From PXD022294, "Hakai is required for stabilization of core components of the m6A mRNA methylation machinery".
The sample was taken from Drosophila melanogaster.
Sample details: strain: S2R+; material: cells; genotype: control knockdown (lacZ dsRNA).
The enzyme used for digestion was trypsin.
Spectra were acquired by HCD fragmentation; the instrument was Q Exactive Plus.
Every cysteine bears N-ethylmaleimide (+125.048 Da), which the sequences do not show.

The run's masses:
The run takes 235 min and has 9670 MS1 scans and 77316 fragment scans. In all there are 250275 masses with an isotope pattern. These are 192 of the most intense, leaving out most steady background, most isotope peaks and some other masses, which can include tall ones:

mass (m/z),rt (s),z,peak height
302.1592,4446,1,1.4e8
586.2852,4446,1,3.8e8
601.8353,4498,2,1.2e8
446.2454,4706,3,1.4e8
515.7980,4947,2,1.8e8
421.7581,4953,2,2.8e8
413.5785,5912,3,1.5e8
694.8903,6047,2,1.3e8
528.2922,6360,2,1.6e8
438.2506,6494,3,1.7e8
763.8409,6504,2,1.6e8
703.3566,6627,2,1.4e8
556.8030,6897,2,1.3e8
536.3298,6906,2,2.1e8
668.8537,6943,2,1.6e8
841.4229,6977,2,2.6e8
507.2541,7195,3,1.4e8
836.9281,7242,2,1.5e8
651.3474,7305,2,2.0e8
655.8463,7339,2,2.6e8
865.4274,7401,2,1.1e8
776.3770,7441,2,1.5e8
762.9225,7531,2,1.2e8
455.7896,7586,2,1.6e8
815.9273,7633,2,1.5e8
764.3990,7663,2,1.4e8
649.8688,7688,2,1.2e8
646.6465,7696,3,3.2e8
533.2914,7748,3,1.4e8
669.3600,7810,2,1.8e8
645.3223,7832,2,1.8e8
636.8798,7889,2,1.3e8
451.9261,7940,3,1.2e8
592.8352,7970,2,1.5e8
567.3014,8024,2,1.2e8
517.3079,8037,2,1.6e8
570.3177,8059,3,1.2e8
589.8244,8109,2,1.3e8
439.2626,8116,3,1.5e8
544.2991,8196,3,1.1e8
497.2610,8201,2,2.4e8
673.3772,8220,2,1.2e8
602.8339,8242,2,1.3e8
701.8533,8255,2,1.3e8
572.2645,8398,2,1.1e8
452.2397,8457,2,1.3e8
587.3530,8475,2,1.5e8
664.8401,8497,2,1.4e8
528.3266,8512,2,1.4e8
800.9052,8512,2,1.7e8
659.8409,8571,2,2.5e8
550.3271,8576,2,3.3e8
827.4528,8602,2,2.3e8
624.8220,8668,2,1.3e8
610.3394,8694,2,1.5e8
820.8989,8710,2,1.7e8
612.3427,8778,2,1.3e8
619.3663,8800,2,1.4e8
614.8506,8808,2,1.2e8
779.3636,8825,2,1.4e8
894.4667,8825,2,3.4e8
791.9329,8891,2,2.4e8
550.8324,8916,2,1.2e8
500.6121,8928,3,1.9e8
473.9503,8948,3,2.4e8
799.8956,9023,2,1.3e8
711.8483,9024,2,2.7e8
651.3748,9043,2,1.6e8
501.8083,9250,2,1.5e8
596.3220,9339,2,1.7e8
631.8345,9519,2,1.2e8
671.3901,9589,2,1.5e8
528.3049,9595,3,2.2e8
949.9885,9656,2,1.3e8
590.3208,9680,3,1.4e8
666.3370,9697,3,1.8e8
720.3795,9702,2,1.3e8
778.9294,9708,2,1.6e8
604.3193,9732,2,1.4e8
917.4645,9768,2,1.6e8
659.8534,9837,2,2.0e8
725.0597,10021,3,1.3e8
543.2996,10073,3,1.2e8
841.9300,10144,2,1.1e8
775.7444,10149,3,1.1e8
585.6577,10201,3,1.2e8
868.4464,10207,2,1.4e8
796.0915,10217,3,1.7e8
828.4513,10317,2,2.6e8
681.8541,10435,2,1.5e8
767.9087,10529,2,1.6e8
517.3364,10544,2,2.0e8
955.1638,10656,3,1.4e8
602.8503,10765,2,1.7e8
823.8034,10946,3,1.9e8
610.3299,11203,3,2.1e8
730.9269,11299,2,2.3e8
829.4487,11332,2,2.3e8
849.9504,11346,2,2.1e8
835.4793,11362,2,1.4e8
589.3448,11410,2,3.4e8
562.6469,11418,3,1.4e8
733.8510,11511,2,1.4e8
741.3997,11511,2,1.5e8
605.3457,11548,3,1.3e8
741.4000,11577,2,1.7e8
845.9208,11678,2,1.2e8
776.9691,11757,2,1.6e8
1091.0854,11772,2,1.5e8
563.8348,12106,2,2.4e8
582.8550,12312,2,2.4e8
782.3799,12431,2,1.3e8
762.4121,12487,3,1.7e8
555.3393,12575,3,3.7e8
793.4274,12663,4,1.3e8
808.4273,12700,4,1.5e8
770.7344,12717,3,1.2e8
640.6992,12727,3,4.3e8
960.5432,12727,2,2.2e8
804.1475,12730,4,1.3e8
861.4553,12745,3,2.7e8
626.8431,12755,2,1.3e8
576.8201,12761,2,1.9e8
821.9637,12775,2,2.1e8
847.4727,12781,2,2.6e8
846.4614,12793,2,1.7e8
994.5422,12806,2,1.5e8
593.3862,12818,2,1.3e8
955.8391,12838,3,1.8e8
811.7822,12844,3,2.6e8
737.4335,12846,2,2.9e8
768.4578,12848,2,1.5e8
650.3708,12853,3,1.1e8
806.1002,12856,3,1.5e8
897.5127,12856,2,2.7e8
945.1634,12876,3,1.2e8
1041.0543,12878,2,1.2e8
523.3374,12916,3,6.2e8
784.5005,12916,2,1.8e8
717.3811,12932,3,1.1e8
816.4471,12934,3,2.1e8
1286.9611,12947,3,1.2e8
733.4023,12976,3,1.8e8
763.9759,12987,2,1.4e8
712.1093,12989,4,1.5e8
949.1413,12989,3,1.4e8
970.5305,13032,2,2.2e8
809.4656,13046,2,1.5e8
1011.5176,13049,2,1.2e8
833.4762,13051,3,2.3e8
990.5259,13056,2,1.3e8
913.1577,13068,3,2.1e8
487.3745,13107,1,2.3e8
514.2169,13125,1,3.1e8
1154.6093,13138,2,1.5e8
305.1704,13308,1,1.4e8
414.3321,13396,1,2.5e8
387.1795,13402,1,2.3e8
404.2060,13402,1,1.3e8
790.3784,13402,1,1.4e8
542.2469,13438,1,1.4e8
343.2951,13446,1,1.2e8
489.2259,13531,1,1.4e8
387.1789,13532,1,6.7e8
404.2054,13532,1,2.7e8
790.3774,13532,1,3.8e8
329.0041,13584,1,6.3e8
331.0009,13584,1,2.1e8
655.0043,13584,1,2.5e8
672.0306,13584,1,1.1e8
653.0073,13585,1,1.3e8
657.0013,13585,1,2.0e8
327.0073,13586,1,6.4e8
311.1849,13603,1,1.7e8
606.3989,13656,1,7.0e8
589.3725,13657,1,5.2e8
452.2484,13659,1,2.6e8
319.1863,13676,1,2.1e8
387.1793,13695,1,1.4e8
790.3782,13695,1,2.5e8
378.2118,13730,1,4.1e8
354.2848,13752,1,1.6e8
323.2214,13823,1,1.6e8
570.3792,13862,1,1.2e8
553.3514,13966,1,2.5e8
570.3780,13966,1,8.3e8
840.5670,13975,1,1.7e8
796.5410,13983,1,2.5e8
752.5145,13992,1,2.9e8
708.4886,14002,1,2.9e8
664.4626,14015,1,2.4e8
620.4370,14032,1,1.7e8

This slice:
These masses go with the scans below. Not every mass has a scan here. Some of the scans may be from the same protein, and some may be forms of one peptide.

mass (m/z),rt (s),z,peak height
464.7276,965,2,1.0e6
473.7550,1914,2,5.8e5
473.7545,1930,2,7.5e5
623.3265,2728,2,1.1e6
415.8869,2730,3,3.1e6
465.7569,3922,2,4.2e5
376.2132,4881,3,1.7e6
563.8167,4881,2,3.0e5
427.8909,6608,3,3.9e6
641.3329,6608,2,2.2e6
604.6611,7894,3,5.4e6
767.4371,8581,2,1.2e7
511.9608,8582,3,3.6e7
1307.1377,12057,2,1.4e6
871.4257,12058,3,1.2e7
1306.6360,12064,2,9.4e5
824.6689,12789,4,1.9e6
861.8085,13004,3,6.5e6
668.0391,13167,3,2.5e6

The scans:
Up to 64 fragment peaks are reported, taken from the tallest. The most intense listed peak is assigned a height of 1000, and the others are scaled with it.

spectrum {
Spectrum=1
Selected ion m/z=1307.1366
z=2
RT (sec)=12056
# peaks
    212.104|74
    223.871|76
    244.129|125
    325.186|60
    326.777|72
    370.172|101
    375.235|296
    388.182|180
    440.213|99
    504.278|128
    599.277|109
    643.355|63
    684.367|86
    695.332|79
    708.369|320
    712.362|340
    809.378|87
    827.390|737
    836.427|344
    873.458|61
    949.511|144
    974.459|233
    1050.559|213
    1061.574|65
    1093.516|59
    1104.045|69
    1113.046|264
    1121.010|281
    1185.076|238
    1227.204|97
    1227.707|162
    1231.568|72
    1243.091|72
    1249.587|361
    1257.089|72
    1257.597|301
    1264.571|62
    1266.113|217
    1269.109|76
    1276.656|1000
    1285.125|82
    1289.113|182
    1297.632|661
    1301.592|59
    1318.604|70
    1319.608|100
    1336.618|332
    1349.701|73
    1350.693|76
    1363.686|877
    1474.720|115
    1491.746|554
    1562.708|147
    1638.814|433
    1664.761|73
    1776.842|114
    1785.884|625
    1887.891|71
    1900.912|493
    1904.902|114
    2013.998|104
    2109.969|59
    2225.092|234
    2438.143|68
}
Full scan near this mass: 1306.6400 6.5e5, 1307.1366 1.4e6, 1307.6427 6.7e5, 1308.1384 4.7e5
Annotated peaks: {"y3 +SIR": 375.235, "y4 +E": 504.278, "y6 +GF": 708.369, "y7 +Q": 836.427, "y8 +L": 949.511, "y9 +T": 1050.559, "y11 +PE": 1276.656, "y12 +S": 1363.686, "y13 +Q": 1491.746, "y14 +F": 1638.814, "y15 +F": 1785.884, "y16 +D": 1900.912, "y17 +I": 2013.998, "y19 +PN": 2225.092, "y19(2+)": 1113.046, "y21(2+) +GS": 1185.076, "b2 +KD": 244.129, "b4 +GS": 388.182, "b6 +PN": 599.277, "b7 +I": 712.362, "b8 +D": 827.390, "b9 +F": 974.459, "b11 +FQ": 1249.587, "b12 +S": 1336.618, "b14 +PE": 1562.708, "b16 +TL": 1776.842, "b17 +Q": 1904.902, "b22": 2438.143, "y13-NH3": 1474.720, "y19-H2O(2+)": 1104.045, "b4-H2O": 370.172, "b7-NH3": 695.332, "b8-H2O": 809.378, "b11-H2O": 1231.568, "b12-H2O": 1318.604, "b17-NH3": 1887.891, "a7": 684.367, "precursor-H2O(2+)": 1297.632, "internal PN": 212.104, "internal PNI": 325.186, "internal PNID": 440.213, "b12-H2O+i": 1319.608}
Rank 1: KDGSPNIDFFQSPETLQGFESIR as its M+1 isotope
Posterior probability: 99%
Other contenders: none found

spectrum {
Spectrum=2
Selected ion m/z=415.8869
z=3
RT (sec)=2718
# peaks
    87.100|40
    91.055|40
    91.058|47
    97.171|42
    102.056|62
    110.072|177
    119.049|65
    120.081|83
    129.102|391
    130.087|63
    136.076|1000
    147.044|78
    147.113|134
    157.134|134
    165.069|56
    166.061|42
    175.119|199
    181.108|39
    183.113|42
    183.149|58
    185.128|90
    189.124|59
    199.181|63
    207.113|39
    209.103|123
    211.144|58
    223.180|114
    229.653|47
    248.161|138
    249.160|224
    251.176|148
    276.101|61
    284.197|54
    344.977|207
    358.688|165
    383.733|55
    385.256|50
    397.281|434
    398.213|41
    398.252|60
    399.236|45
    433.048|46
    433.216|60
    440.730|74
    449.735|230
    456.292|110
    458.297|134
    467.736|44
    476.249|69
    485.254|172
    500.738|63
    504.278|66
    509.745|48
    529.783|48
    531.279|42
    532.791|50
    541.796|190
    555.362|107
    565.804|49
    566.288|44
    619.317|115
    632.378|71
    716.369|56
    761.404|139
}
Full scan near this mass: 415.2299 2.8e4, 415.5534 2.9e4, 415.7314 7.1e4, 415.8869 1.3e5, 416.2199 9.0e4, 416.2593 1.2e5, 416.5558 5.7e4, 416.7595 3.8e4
Annotated peaks: {"y1 +K": 147.113, "y2 +T": 248.161, "y4 +PI": 458.297, "y4(2+)": 229.653, "y7 +SSE": 761.404, "y8(2+) +H": 449.735, "y10(2+) +LA": 541.796, "b4": 485.254, "y1-H2O": 129.102, "y1-NH3": 130.087, "y8-H2O(2+)": 440.730, "y9-H2O(2+)": 476.249, "y10-H2O(2+)": 532.791, "a2": 249.160, "internal LA-CO": 157.134, "internal AH-CO": 181.108, "internal PI-CO": 183.149, "internal LA": 185.128, "internal AH": 209.103, "internal PI": 211.144, "immonium E": 102.056, "immonium H": 110.072, "immonium Y": 136.076}
Rank 1: YLAHSSEPITK
Posterior probability: 99%
Other contenders: none found

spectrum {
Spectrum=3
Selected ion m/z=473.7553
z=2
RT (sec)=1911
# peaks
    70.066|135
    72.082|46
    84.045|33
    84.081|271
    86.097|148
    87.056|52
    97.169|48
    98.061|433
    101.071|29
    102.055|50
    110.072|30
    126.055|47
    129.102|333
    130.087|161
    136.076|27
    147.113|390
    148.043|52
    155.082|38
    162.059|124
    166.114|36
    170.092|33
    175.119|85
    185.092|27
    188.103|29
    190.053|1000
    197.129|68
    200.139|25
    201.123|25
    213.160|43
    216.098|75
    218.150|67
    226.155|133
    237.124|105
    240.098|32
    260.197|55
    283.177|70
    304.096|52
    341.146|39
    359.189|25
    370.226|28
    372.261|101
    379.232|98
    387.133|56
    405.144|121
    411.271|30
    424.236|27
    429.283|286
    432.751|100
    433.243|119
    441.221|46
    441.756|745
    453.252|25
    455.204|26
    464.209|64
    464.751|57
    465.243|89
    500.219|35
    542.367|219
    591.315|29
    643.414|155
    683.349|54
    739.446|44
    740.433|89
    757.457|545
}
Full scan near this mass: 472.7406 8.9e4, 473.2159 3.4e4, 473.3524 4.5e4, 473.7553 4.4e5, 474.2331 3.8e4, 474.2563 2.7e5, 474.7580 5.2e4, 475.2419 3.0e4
Annotated peaks: {"y1 +K": 147.113, "y3 +PK": 372.261, "y4 +G": 429.283, "y5 +L": 542.367, "y6 +T": 643.414, "y7 +N": 757.457, "y7(2+)": 379.232, "b1 +(ac)-M(ox)": 190.053, "b2 +N": 304.096, "b3 +T": 405.144, "y1-H2O": 129.102, "y1-NH3": 130.087, "y4-H2O": 411.271, "y7-H2O": 739.446, "y7-NH3": 740.433, "y7-H2O(2+)": 370.226, "b2-CH4SO": 240.098, "b3-CH4SO": 341.146, "b3-H2O": 387.133, "b4-H2O": 500.219, "a1": 162.059, "precursor-CH4SO(2+)": 441.756, "precursor-H2O(2+)": 464.751, "precursor-NH3(2+)": 465.243, "internal GP": 155.082, "internal NT-CO": 188.103, "internal NT": 216.098, "internal PK": 226.155, "internal GPK": 283.177, "immonium P": 70.066, "immonium K-NH3": 84.081, "immonium L/I": 86.097, "immonium N": 87.056}
Rank 1: (ac)-M(ox)NTLGPKK
Posterior probability: 99%
Other contenders: none found

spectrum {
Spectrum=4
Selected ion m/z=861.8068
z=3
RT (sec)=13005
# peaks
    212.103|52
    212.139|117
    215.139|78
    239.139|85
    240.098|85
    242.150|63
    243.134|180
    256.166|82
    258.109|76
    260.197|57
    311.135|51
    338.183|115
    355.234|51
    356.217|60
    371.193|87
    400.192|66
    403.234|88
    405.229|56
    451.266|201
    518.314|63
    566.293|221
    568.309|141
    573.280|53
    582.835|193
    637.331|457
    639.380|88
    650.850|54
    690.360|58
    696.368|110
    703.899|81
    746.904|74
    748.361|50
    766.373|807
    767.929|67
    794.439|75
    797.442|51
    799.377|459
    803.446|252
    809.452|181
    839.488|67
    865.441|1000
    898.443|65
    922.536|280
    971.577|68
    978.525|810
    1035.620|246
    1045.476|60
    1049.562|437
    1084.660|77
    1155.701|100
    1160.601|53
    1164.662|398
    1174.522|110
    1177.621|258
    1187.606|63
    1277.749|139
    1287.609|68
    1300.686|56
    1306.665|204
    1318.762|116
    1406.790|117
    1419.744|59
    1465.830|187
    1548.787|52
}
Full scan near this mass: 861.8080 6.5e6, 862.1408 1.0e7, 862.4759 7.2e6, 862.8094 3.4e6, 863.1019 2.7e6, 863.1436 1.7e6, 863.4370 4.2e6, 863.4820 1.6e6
Annotated peaks: {"y2 +YR": 338.183, "y3 +L": 451.266, "y4 +D": 566.293, "y5 +A": 637.331, "y6 +E": 766.373, "y7 +V": 865.441, "y8 +L": 978.525, "y9 +A": 1049.562, "y10 +Q": 1177.621, "y11 +E": 1306.665, "y12 +I": 1419.744, "y13 +E": 1548.787, "b5": 568.309, "b6 +Q": 696.368, "b7 +L": 809.452, "b7(2+)": 405.229, "b8 +L": 922.536, "b9 +I": 1035.620, "b9(2+)": 518.314, "b10 +E": 1164.662, "b10(2+)": 582.835, "b11 +I": 1277.749, "b11(2+)": 639.380, "b12 +E": 1406.790, "b12(2+)": 703.899, "b13(2+) +Q": 767.929, "b14(2+) +A": 803.446, "y6-H2O": 748.361, "y10-NH3": 1160.601, "b14-H2O(2+)": 794.439, "internal PN": 212.103, "internal IE-CO": 215.139, "internal EQ-H2O": 240.098, "internal IQ": 242.150, "internal IE": 243.134, "internal EQ": 258.109, "internal IQL": 355.234, "internal LIE": 356.217, "internal IEQ": 371.193}
Rank 1: KDPNIQLLIEIEQALVEADLYR
Posterior probability: 99%
Other contenders: none found

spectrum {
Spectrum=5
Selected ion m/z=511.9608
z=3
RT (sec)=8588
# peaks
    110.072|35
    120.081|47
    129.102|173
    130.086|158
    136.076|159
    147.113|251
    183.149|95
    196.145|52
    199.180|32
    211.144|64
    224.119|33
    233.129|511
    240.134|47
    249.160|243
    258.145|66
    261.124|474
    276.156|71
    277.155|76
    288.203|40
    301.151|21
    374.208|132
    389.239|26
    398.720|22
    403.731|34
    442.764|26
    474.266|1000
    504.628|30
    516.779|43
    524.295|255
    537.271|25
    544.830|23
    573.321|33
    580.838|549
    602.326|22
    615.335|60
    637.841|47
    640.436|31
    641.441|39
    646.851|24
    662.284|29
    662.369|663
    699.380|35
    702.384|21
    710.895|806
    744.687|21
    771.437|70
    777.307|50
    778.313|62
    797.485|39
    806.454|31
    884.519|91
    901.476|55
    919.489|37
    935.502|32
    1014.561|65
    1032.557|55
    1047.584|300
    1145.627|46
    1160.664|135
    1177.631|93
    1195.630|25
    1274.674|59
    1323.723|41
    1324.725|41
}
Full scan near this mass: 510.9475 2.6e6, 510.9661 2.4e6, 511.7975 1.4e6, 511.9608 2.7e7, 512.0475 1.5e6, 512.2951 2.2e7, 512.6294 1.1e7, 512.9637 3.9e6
Annotated peaks: {"y1 +K": 147.113, "y2 +E": 276.156, "y3 +I": 389.239, "y5 +PE": 615.335, "y6 +R": 771.437, "y7 +I": 884.519, "y7(2+)": 442.764, "y8 +Y": 1047.584, "y8(2+)": 524.295, "y9 +I": 1160.664, "y9(2+)": 580.838, "y10 +Y": 1323.723, "y10(2+)": 662.369, "y11(2+) +P": 710.895, "y11(3+)": 474.266, "b2 +IP": 211.144, "b3 +Y": 374.208, "b9": 1145.627, "b9(2+)": 573.321, "y1-H2O": 129.102, "y1-NH3": 130.086, "y2-H2O": 258.145, "y11-NH3(2+)": 702.384, "a2": 183.149, "internal PY-CO": 233.129, "internal YI-CO": 249.160, "internal PY": 261.124, "internal YI": 277.155, "internal PYIY": 537.271, "internal PYIYIR": 806.454, "immonium Y": 136.076, "y10+i": 1324.725}
Rank 1: IPYIYIRPEIEK
Posterior probability: 99%
Other contenders: none found

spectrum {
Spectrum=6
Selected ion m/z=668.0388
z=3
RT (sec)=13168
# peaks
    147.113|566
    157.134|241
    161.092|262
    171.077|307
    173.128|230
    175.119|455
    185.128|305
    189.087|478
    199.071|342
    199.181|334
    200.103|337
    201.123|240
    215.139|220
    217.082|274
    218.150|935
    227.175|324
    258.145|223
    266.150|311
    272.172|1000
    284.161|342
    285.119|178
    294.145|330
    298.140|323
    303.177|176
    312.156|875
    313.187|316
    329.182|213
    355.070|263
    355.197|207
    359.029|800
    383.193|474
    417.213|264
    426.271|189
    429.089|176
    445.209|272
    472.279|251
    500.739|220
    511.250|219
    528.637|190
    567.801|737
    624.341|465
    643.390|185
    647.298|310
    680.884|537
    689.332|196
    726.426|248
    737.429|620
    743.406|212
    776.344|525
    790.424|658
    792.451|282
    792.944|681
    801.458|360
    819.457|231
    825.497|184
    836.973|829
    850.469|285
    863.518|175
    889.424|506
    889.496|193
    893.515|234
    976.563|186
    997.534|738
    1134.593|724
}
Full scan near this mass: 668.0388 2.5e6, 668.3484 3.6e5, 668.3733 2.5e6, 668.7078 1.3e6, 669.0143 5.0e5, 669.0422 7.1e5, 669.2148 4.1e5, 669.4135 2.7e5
Annotated peaks: {"y1 +K": 147.113, "y2 +A": 218.150, "y7": 850.469, "y8 +F": 997.534, "y9 +H": 1134.593, "y9(2+)": 567.801, "y10(2+) +I": 624.341, "y11(2+) +L": 680.884, "y12(2+) +L": 737.429, "y13(2+) +Q": 801.458, "y14(2+) +A": 836.973, "y15(2+) +L": 893.515, "b2 +ES": 217.082, "y2-NH3": 201.123, "y3-H2O": 329.182, "y13-H2O(2+)": 792.451, "y13-NH3(2+)": 792.944, "b2-H2O": 199.071, "b3-H2O": 312.156, "b4-H2O": 383.193, "b5-H2O": 511.250, "b14-H2O(2+)": 819.457, "a2": 189.087, "internal LA-CO": 157.134, "internal LA": 185.128, "internal LL-CO": 199.181, "internal AQ": 200.103, "internal LL": 227.175, "internal LAQ": 313.187, "internal LAQL": 426.271}
Rank 1: ESLAQLLIHFLQYVEAK
Posterior probability: 99%
Other contenders: none found

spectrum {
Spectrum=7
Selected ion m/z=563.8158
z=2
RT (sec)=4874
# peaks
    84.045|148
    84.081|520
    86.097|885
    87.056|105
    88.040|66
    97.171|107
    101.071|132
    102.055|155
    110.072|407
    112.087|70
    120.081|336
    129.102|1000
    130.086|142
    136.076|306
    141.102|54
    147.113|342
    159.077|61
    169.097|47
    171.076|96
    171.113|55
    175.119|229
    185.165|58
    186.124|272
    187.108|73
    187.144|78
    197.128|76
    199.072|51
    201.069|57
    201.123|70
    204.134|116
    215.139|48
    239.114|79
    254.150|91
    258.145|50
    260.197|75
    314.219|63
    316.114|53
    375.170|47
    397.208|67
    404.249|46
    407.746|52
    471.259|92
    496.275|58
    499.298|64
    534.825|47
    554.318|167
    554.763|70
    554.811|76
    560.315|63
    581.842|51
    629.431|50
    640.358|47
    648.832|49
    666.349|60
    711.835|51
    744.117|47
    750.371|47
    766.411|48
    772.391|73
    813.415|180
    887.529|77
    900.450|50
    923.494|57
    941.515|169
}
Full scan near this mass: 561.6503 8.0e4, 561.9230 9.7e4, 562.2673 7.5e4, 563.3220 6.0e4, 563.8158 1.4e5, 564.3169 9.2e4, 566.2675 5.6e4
Annotated peaks: {"y1 +K": 147.113, "y2 +G": 204.134, "y4 +SI": 404.249, "y6 +DF": 666.349, "y7 +F": 813.415, "y8 +K": 941.515, "y8(2+)": 471.259, "b2 +GK": 186.124, "b3 +K": 314.219, "b8": 923.494, "y1-H2O": 129.102, "y1-NH3": 130.086, "y2-NH3": 187.108, "b2-NH3": 169.097, "precursor-H2O(2+)": 554.811, "internal SIG": 258.145, "immonium K-NH3": 84.081, "immonium L/I": 86.097, "immonium D": 88.040, "immonium F": 120.081}
Rank 1: GKKFDFSIGK
Posterior probability: 99%
Other contenders: none found

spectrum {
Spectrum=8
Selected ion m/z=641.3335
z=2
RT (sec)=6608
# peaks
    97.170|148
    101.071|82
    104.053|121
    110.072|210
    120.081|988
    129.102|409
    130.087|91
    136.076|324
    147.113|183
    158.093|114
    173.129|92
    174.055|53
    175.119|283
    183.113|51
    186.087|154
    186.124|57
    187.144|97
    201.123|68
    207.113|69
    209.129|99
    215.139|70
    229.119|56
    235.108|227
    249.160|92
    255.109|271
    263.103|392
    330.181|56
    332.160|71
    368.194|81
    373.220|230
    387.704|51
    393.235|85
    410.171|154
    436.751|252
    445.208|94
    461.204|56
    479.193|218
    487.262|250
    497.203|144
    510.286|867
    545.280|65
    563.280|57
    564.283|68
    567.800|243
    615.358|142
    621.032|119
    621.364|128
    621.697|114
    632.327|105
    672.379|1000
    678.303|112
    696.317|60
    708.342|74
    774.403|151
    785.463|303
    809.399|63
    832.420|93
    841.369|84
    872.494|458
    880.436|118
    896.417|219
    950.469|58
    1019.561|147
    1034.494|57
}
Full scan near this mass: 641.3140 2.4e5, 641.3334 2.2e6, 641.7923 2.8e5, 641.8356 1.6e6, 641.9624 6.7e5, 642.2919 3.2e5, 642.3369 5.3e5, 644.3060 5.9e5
Annotated peaks: {"y1 +R": 175.119, "y3 +PT": 373.220, "y4 +N": 487.262, "y5 +K": 615.358, "y6 +G": 672.379, "y7 +I": 785.463, "y7(2+)": 393.235, "y8 +S": 872.494, "y8(2+)": 436.751, "y9 +F": 1019.561, "y9(2+)": 510.286, "y10(2+) +D": 567.800, "b2 +FD": 263.103, "b3 +F": 410.171, "b4 +S": 497.203, "y1-NH3": 158.093, "b4-H2O": 479.193, "a2": 235.108, "precursor-H2O(2+)": 632.327, "internal SI-CO": 173.129, "internal SI-H2O": 183.113, "internal GK": 186.124, "internal SI": 201.123, "immonium F": 120.081}
Rank 1: FDFSIGKNPTR
Posterior probability: 99%
Other contenders: none found

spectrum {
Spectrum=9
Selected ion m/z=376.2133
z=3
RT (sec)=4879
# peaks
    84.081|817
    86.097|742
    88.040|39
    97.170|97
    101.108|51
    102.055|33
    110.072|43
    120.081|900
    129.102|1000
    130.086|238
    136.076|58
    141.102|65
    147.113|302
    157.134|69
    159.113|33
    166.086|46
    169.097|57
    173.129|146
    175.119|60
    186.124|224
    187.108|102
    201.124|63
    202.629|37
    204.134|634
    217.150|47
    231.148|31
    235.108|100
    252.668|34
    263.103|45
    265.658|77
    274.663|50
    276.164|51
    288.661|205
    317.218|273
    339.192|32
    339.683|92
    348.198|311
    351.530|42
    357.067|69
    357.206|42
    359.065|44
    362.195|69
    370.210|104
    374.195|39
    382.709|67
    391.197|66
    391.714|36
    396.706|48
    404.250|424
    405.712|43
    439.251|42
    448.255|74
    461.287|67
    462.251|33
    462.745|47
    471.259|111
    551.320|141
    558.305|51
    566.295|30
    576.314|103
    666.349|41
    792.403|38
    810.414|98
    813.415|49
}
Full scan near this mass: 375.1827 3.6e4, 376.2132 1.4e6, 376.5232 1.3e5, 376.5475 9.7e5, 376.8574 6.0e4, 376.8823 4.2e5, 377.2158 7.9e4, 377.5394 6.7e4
The same neutral mass as scan 7, in a different charge state and at about the same time. Shared peaks include scan 7's b2, y1, y2, y4, y6, y7 and y8(2+).
Annotated peaks: {"y1 +K": 147.113, "y2 +G": 204.134, "y3 +I": 317.218, "y3(2+)": 159.113, "y4 +S": 404.250, "y4(2+)": 202.629, "y5 +F": 551.320, "y5(2+)": 276.164, "y6 +D": 666.349, "y7 +F": 813.415, "y8(2+) +K": 471.259, "y9(3+) +K": 357.206, "b2 +GK": 186.124, "b4 +KF": 461.287, "b4(2+)": 231.148, "b5 +D": 576.314, "b5(2+)": 288.661, "b6(2+) +F": 362.195, "b7 +S": 810.414, "b7(2+)": 405.712, "b8(2+) +I": 462.251, "y1-H2O": 129.102, "y1-NH3": 130.086, "y2-NH3": 187.108, "y8-NH3(2+)": 462.745, "b2-NH3": 169.097, "b5-H2O": 558.305, "b7-H2O": 792.403, "b7-H2O(2+)": 396.706, "precursor-H2O(3+)": 370.210, "internal SI-CO": 173.129, "internal SI": 201.124, "internal FS": 235.108, "internal FD": 263.103, "internal KFD": 391.197, "immonium K-NH3": 84.081, "immonium L/I": 86.097, "immonium D": 88.040, "immonium K": 101.108, "immonium F": 120.081}
Rank 1: GKKFDFSIGK
Posterior probability: 99%
Other contenders: none found

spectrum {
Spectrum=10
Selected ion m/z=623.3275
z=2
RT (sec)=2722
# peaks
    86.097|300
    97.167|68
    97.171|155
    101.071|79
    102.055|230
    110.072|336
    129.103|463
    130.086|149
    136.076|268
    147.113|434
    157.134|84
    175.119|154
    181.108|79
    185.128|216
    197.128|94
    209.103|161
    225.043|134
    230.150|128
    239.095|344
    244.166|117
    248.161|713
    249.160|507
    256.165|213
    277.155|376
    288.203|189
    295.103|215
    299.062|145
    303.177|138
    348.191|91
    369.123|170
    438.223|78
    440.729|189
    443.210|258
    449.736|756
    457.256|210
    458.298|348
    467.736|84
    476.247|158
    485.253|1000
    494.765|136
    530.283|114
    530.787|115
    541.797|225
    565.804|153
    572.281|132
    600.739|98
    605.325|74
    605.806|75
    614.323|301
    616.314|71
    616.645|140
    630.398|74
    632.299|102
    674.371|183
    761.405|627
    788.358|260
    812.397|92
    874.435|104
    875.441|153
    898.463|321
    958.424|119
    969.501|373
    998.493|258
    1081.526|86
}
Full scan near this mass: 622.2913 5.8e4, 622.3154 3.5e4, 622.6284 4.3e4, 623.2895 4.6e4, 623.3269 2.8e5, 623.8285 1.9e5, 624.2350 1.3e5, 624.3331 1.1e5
The same neutral mass as scan 2, in a different charge state and at about the same time. Shared peaks include that scan's b4, y1, y2, y4, y7, y8(2+) and y10(2+).
Annotated peaks: {"y1 +K": 147.113, "y2 +T": 248.161, "y4 +PI": 458.298, "y6 +SE": 674.371, "y7 +S": 761.405, "y8 +H": 898.463, "y8(2+)": 449.736, "y9 +A": 969.501, "y10(2+) +L": 541.797, "b2 +YL": 277.155, "b3 +A": 348.191, "b4 +H": 485.253, "b5 +S": 572.281, "b7 +SE": 788.358, "b8(2+) +P": 443.210, "b9 +I": 998.493, "y1-H2O": 129.103, "y1-NH3": 130.086, "y2-H2O": 230.150, "y8-H2O(2+)": 440.729, "y9-H2O(2+)": 476.247, "b10-H2O": 1081.526, "a2": 249.160, "a4": 457.256, "precursor-H2O(2+)": 614.323, "internal LA-CO": 157.134, "internal AH-CO": 181.108, "internal LA": 185.128, "internal AH": 209.103, "immonium L/I": 86.097, "immonium E": 102.055, "immonium H": 110.072, "immonium Y": 136.076}
Rank 1: YLAHSSEPITK
Posterior probability: 99%
Other contenders: none found

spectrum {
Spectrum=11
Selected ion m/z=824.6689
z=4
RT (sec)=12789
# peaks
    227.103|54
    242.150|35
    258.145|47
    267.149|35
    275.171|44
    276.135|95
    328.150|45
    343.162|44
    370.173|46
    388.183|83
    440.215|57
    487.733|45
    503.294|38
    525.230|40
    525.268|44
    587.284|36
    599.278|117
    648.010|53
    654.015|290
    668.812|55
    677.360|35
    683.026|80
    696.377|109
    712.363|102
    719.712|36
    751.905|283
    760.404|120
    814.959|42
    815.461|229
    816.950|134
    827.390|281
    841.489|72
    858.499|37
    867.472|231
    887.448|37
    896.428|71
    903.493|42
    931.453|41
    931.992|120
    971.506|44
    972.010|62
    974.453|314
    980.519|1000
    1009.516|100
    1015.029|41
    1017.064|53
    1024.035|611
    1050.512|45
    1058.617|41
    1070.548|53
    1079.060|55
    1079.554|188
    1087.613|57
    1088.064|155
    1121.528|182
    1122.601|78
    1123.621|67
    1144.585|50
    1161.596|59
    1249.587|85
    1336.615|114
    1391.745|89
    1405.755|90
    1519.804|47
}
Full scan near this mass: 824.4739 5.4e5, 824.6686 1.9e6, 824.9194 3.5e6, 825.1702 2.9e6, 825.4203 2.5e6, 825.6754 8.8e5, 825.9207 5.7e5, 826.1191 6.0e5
Annotated peaks: {"y2 +QK": 275.171, "y6": 858.499, "y8 +SI": 1058.617, "y11 +GFE": 1391.745, "y11(2+)": 696.377, "y12 +Q": 1519.804, "y12(2+)": 760.404, "y13(2+) +L": 816.950, "y14(2+) +T": 867.472, "y15(2+) +E": 931.992, "y16(2+) +P": 980.519, "y16(3+)": 654.015, "y17(2+) +S": 1024.035, "y17(3+)": 683.026, "y18(2+) +Q": 1088.064, "y19(2+) +F": 1161.596, "b4": 388.183, "b6 +PN": 599.278, "b7 +I": 712.363, "b8 +D": 827.390, "b9 +F": 974.453, "b9(2+)": 487.733, "b10 +F": 1121.528, "b11 +Q": 1249.587, "b12 +S": 1336.615, "b12(2+)": 668.812, "b27(3+)": 1050.512, "y2-NH3": 258.145, "y16-H2O(2+)": 971.506, "y16-NH3(2+)": 972.010, "y17-H2O(2+)": 1015.029, "y18-H2O(2+)": 1079.060, "y18-NH3(2+)": 1079.554, "b2-NH3": 227.103, "b4-H2O": 370.173, "internal LQ": 242.150, "internal FQ": 276.135, "internal PET": 328.150, "internal NID": 343.162, "internal PNID": 440.215, "internal PNIDF": 587.284}
Rank 1: KDGSPNIDFFQSPETLQGFESIRQWLQK
Posterior probability: 99%
Other contenders: none found

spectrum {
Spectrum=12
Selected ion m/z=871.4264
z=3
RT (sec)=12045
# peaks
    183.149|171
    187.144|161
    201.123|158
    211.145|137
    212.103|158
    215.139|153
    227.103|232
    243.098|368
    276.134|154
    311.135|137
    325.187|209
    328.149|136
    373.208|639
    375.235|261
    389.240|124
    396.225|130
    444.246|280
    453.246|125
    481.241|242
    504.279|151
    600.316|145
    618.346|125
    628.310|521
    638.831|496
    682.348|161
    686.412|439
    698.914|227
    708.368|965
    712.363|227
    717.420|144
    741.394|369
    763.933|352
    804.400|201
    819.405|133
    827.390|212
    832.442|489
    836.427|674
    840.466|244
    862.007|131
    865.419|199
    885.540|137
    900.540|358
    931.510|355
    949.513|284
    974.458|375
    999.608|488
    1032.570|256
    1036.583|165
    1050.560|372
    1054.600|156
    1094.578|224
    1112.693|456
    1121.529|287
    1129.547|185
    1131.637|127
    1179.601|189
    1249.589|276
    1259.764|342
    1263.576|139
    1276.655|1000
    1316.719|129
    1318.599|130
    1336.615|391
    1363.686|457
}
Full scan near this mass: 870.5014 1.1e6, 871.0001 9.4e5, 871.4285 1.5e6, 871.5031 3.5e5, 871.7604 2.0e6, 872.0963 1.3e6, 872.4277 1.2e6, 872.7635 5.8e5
Compared with scan 11, this peptide measures about 683.39 Da lighter. Shared peaks include that scan's b7, b8, b9, b10, b11 and b12. Moved by the same mass, divided by the ion's charge: scan 11's y8 to 375.235 (y3 here), y11 to 708.368 (y6 here), y12 to 836.427 (y7 here), y16(2+) to 638.831 (y11(2+) here), y17(2+) to 682.348 (y12(2+) here).
Annotated peaks: {"y3 +SIR": 375.235, "y4 +E": 504.279, "y6 +GF": 708.368, "y7 +Q": 836.427, "y8 +L": 949.513, "y9 +T": 1050.560, "y10 +E": 1179.601, "y11 +P": 1276.655, "y11(2+)": 638.831, "y12 +S": 1363.686, "y12(2+)": 682.348, "b7": 712.363, "b8 +D": 827.390, "b9 +F": 974.458, "b10 +F": 1121.529, "b11 +Q": 1249.589, "b12 +S": 1336.615, "y7-NH3": 819.405, "b2-NH3": 227.103, "b12-H2O": 1318.599, "precursor-H2O(3+)": 865.419, "internal TL-CO": 187.144, "internal SI": 201.123, "internal PN": 212.103, "internal TL": 215.139, "internal FQ": 276.134, "internal PNI": 325.187, "internal PET": 328.149}
Rank 1: KDGSPNIDFFQSPETLQGFESIR
Posterior probability: 99%
Other contenders: none found

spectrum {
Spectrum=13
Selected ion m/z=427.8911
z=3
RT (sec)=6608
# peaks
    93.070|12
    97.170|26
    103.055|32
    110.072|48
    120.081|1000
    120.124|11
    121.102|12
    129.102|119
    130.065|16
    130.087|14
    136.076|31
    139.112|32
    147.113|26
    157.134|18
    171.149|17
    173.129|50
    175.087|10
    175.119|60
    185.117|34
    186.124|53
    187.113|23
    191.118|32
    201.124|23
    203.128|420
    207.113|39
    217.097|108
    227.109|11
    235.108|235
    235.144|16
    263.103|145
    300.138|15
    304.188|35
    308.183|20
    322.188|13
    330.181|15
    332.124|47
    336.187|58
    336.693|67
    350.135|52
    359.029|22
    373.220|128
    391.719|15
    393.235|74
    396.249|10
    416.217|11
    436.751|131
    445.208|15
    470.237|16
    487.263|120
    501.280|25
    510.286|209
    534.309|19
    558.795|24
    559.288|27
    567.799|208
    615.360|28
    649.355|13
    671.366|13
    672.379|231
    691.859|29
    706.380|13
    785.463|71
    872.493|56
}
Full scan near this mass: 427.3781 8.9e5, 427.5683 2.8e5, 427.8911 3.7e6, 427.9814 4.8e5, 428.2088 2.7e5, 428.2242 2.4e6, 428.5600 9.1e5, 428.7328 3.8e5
Same neutral mass as scan 8, at another charge and at about the same time. The peaks in common include scan 8's y5, y6, y7, y7(2+), y8, y8(2+), y9(2+) and y10(2+).
Annotated peaks: {"y1 +R": 175.119, "y3 +PT": 373.220, "y3(2+)": 187.113, "y4 +N": 487.263, "y5 +K": 615.360, "y5(2+)": 308.183, "y6 +G": 672.379, "y6(2+)": 336.693, "y7 +I": 785.463, "y7(2+)": 393.235, "y8 +S": 872.493, "y8(2+)": 436.751, "y9(2+) +F": 510.286, "y10(2+) +D": 567.799, "b2 +FD": 263.103, "y4-NH3": 470.237, "y9-H2O(2+)": 501.280, "y10-H2O(2+)": 558.795, "y10-NH3(2+)": 559.288, "a2": 235.108, "internal SI-CO": 173.129, "internal GK": 186.124, "internal SI": 201.124, "internal DFS-H2O": 332.124, "internal DFS": 350.135, "immonium F": 120.081}
Rank 1: FDFSIGKNPTR
Posterior probability: 99%
Other contenders: none found

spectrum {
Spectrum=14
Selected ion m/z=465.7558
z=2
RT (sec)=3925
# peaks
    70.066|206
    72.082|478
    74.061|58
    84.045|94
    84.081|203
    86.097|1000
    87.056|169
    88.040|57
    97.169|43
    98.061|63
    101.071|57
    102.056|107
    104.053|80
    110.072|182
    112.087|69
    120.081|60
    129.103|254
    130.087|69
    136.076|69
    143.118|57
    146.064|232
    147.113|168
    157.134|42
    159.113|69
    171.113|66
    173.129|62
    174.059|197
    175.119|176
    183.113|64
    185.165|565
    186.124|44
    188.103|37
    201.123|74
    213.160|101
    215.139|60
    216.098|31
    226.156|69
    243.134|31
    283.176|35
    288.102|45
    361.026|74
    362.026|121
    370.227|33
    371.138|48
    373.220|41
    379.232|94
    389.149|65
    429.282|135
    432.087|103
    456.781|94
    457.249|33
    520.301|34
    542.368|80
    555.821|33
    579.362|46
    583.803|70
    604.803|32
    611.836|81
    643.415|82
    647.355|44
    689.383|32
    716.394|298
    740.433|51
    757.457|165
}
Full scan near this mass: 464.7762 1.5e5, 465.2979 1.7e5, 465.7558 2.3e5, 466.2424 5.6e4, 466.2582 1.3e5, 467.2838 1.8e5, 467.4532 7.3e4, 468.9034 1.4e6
Relative to scan 3, the neutral mass is about 16.00 Da lighter. Shared peaks include scan 3's y1, y4, y5, y6, y7 and y7(2+). Shifted by that mass: scan 3's b1 to 174.059, b2 to 288.102, b3 to 389.149.
Annotated peaks: {"y1 +K": 147.113, "y4 +GPK": 429.282, "y5 +L": 542.368, "y6 +T": 643.415, "y7 +N": 757.457, "y7(2+)": 379.232, "b1 +(ac)-M": 174.059, "b2 +N": 288.102, "b3 +T": 389.149, "y1-H2O": 129.103, "y1-NH3": 130.087, "y7-NH3": 740.433, "y7-H2O(2+)": 370.227, "b3-H2O": 371.138, "a1": 146.064, "precursor-NH3(2+)": 457.249, "internal GPK": 283.176, "immonium P": 70.066, "immonium T": 74.061, "immonium K-NH3": 84.081, "immonium L/I": 86.097, "immonium N": 87.056, "immonium M": 104.053}
Rank 1: (ac)-MNTLGPKK
Posterior probability: 99%
Other contenders: none found

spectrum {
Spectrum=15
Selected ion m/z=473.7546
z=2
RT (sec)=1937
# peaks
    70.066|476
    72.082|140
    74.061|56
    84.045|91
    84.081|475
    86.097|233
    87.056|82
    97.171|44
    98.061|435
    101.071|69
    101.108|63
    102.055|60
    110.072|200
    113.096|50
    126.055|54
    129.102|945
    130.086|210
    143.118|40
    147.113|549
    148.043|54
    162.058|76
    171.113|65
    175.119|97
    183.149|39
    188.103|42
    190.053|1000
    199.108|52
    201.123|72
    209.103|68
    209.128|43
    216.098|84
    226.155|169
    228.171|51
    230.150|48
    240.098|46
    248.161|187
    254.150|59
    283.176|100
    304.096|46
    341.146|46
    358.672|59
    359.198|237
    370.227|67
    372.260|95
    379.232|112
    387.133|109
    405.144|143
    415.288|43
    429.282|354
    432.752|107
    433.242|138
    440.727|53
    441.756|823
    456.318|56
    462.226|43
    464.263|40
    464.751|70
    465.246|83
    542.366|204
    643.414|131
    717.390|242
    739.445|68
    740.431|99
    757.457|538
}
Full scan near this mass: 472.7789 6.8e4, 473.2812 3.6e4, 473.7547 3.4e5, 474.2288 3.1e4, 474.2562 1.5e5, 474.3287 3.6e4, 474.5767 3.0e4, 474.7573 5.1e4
The same precursor as scan 3 and at about the same time. Shared peaks include that scan's b3, y1, y3, y4, y5, y6, y7 and y7(2+).
Annotated peaks: {"y1 +K": 147.113, "y3 +PK": 372.260, "y4 +G": 429.282, "y5 +L": 542.366, "y6 +T": 643.414, "y7 +N": 757.457, "y7(2+)": 379.232, "b1 +(ac)-M(ox)": 190.053, "b2 +N": 304.096, "b3 +T": 405.144, "y1-H2O": 129.102, "y1-NH3": 130.086, "y7-H2O": 739.445, "y7-NH3": 740.431, "y7-H2O(2+)": 370.227, "b2-CH4SO": 240.098, "b3-CH4SO": 341.146, "b3-H2O": 387.133, "a1": 162.058, "precursor-CH4SO(2+)": 441.756, "precursor-H2O(2+)": 464.751, "precursor-NH3(2+)": 465.246, "internal LG-CO": 143.118, "internal LG": 171.113, "internal NT-CO": 188.103, "internal NT": 216.098, "internal PK": 226.155, "internal GPK": 283.176, "immonium P": 70.066, "immonium T": 74.061, "immonium K-NH3": 84.081, "immonium L/I": 86.097, "immonium N": 87.056, "immonium K": 101.108}
Rank 1: (ac)-M(ox)NTLGPKK
Posterior probability: 99%
Other contenders: none found

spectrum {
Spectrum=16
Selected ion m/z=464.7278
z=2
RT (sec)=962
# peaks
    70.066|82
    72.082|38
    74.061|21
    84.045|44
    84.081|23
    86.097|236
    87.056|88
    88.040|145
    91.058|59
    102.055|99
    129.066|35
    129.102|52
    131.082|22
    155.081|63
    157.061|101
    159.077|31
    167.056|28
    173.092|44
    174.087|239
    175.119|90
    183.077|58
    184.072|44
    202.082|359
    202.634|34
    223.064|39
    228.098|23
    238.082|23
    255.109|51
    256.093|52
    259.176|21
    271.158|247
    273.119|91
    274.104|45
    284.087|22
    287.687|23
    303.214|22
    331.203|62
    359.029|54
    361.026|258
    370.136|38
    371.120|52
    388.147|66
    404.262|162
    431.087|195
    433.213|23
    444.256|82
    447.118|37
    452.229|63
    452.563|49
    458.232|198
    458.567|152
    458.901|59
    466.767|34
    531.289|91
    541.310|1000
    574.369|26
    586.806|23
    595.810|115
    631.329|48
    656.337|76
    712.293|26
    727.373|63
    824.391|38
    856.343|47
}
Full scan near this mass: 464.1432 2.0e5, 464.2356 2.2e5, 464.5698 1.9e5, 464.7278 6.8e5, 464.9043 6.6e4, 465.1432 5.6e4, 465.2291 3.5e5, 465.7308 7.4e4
Annotated peaks: {"y1 +R": 175.119, "y4 +PAT": 444.256, "y5 +P": 541.310, "y5(2+)": 271.158, "y6 +D": 656.337, "y7 +A": 727.373, "b2 +NS": 202.082, "b3 +A": 273.119, "b4 +D": 388.147, "b2-H2O": 184.072, "b3-H2O": 255.109, "b3-NH3": 256.093, "b4-H2O": 370.136, "b4-NH3": 371.120, "a1": 87.056, "a2": 174.087, "internal SA-CO": 131.082, "internal AT-H2O": 155.081, "internal SA": 159.077, "internal AT": 173.092, "internal SAD": 274.104, "immonium P": 70.066, "immonium T": 74.061, "immonium D": 88.040}
Rank 1: NSADPPATR
Posterior probability: 99%
Other contenders: none found

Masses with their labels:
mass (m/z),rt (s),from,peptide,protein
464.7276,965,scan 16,NSADPPATR,mor
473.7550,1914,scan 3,(ac)-M(ox)NTLGPKK,mor
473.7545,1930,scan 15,(ac)-M(ox)NTLGPKK,mor
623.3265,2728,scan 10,YLAHSSEPITK,mor
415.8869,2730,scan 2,YLAHSSEPITK,mor
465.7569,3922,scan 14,(ac)-MNTLGPKK,mor
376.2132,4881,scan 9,GKKFDFSIGK,mor
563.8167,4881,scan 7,GKKFDFSIGK,mor
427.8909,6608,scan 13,FDFSIGKNPTR,mor
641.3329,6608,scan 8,FDFSIGKNPTR,mor
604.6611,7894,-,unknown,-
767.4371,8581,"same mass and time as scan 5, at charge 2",IPYIYIRPEIEK,mor
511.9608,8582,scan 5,IPYIYIRPEIEK,mor
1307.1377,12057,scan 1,KDGSPNIDFFQSPETLQGFESIR as its M+1 isotope,mor
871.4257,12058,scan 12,KDGSPNIDFFQSPETLQGFESIR,mor
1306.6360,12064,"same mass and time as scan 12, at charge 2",KDGSPNIDFFQSPETLQGFESIR,mor
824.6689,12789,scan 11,KDGSPNIDFFQSPETLQGFESIRQWLQK,mor
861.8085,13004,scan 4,KDPNIQLLIEIEQALVEADLYR,mor
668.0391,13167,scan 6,ESLAQLLIHFLQYVEAK,mor

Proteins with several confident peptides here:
- Scans 1, 2, 3, 4, 5, 6, 7, 8, 9, 10, 11, 12, 13, 14, 15 and 16: 10 peptides of Brahma associated protein 155 kDa (mor, Q9VF03). These scans cover residues 1-35, 40-67, 71-79 and 110-157 of its 1209 residues.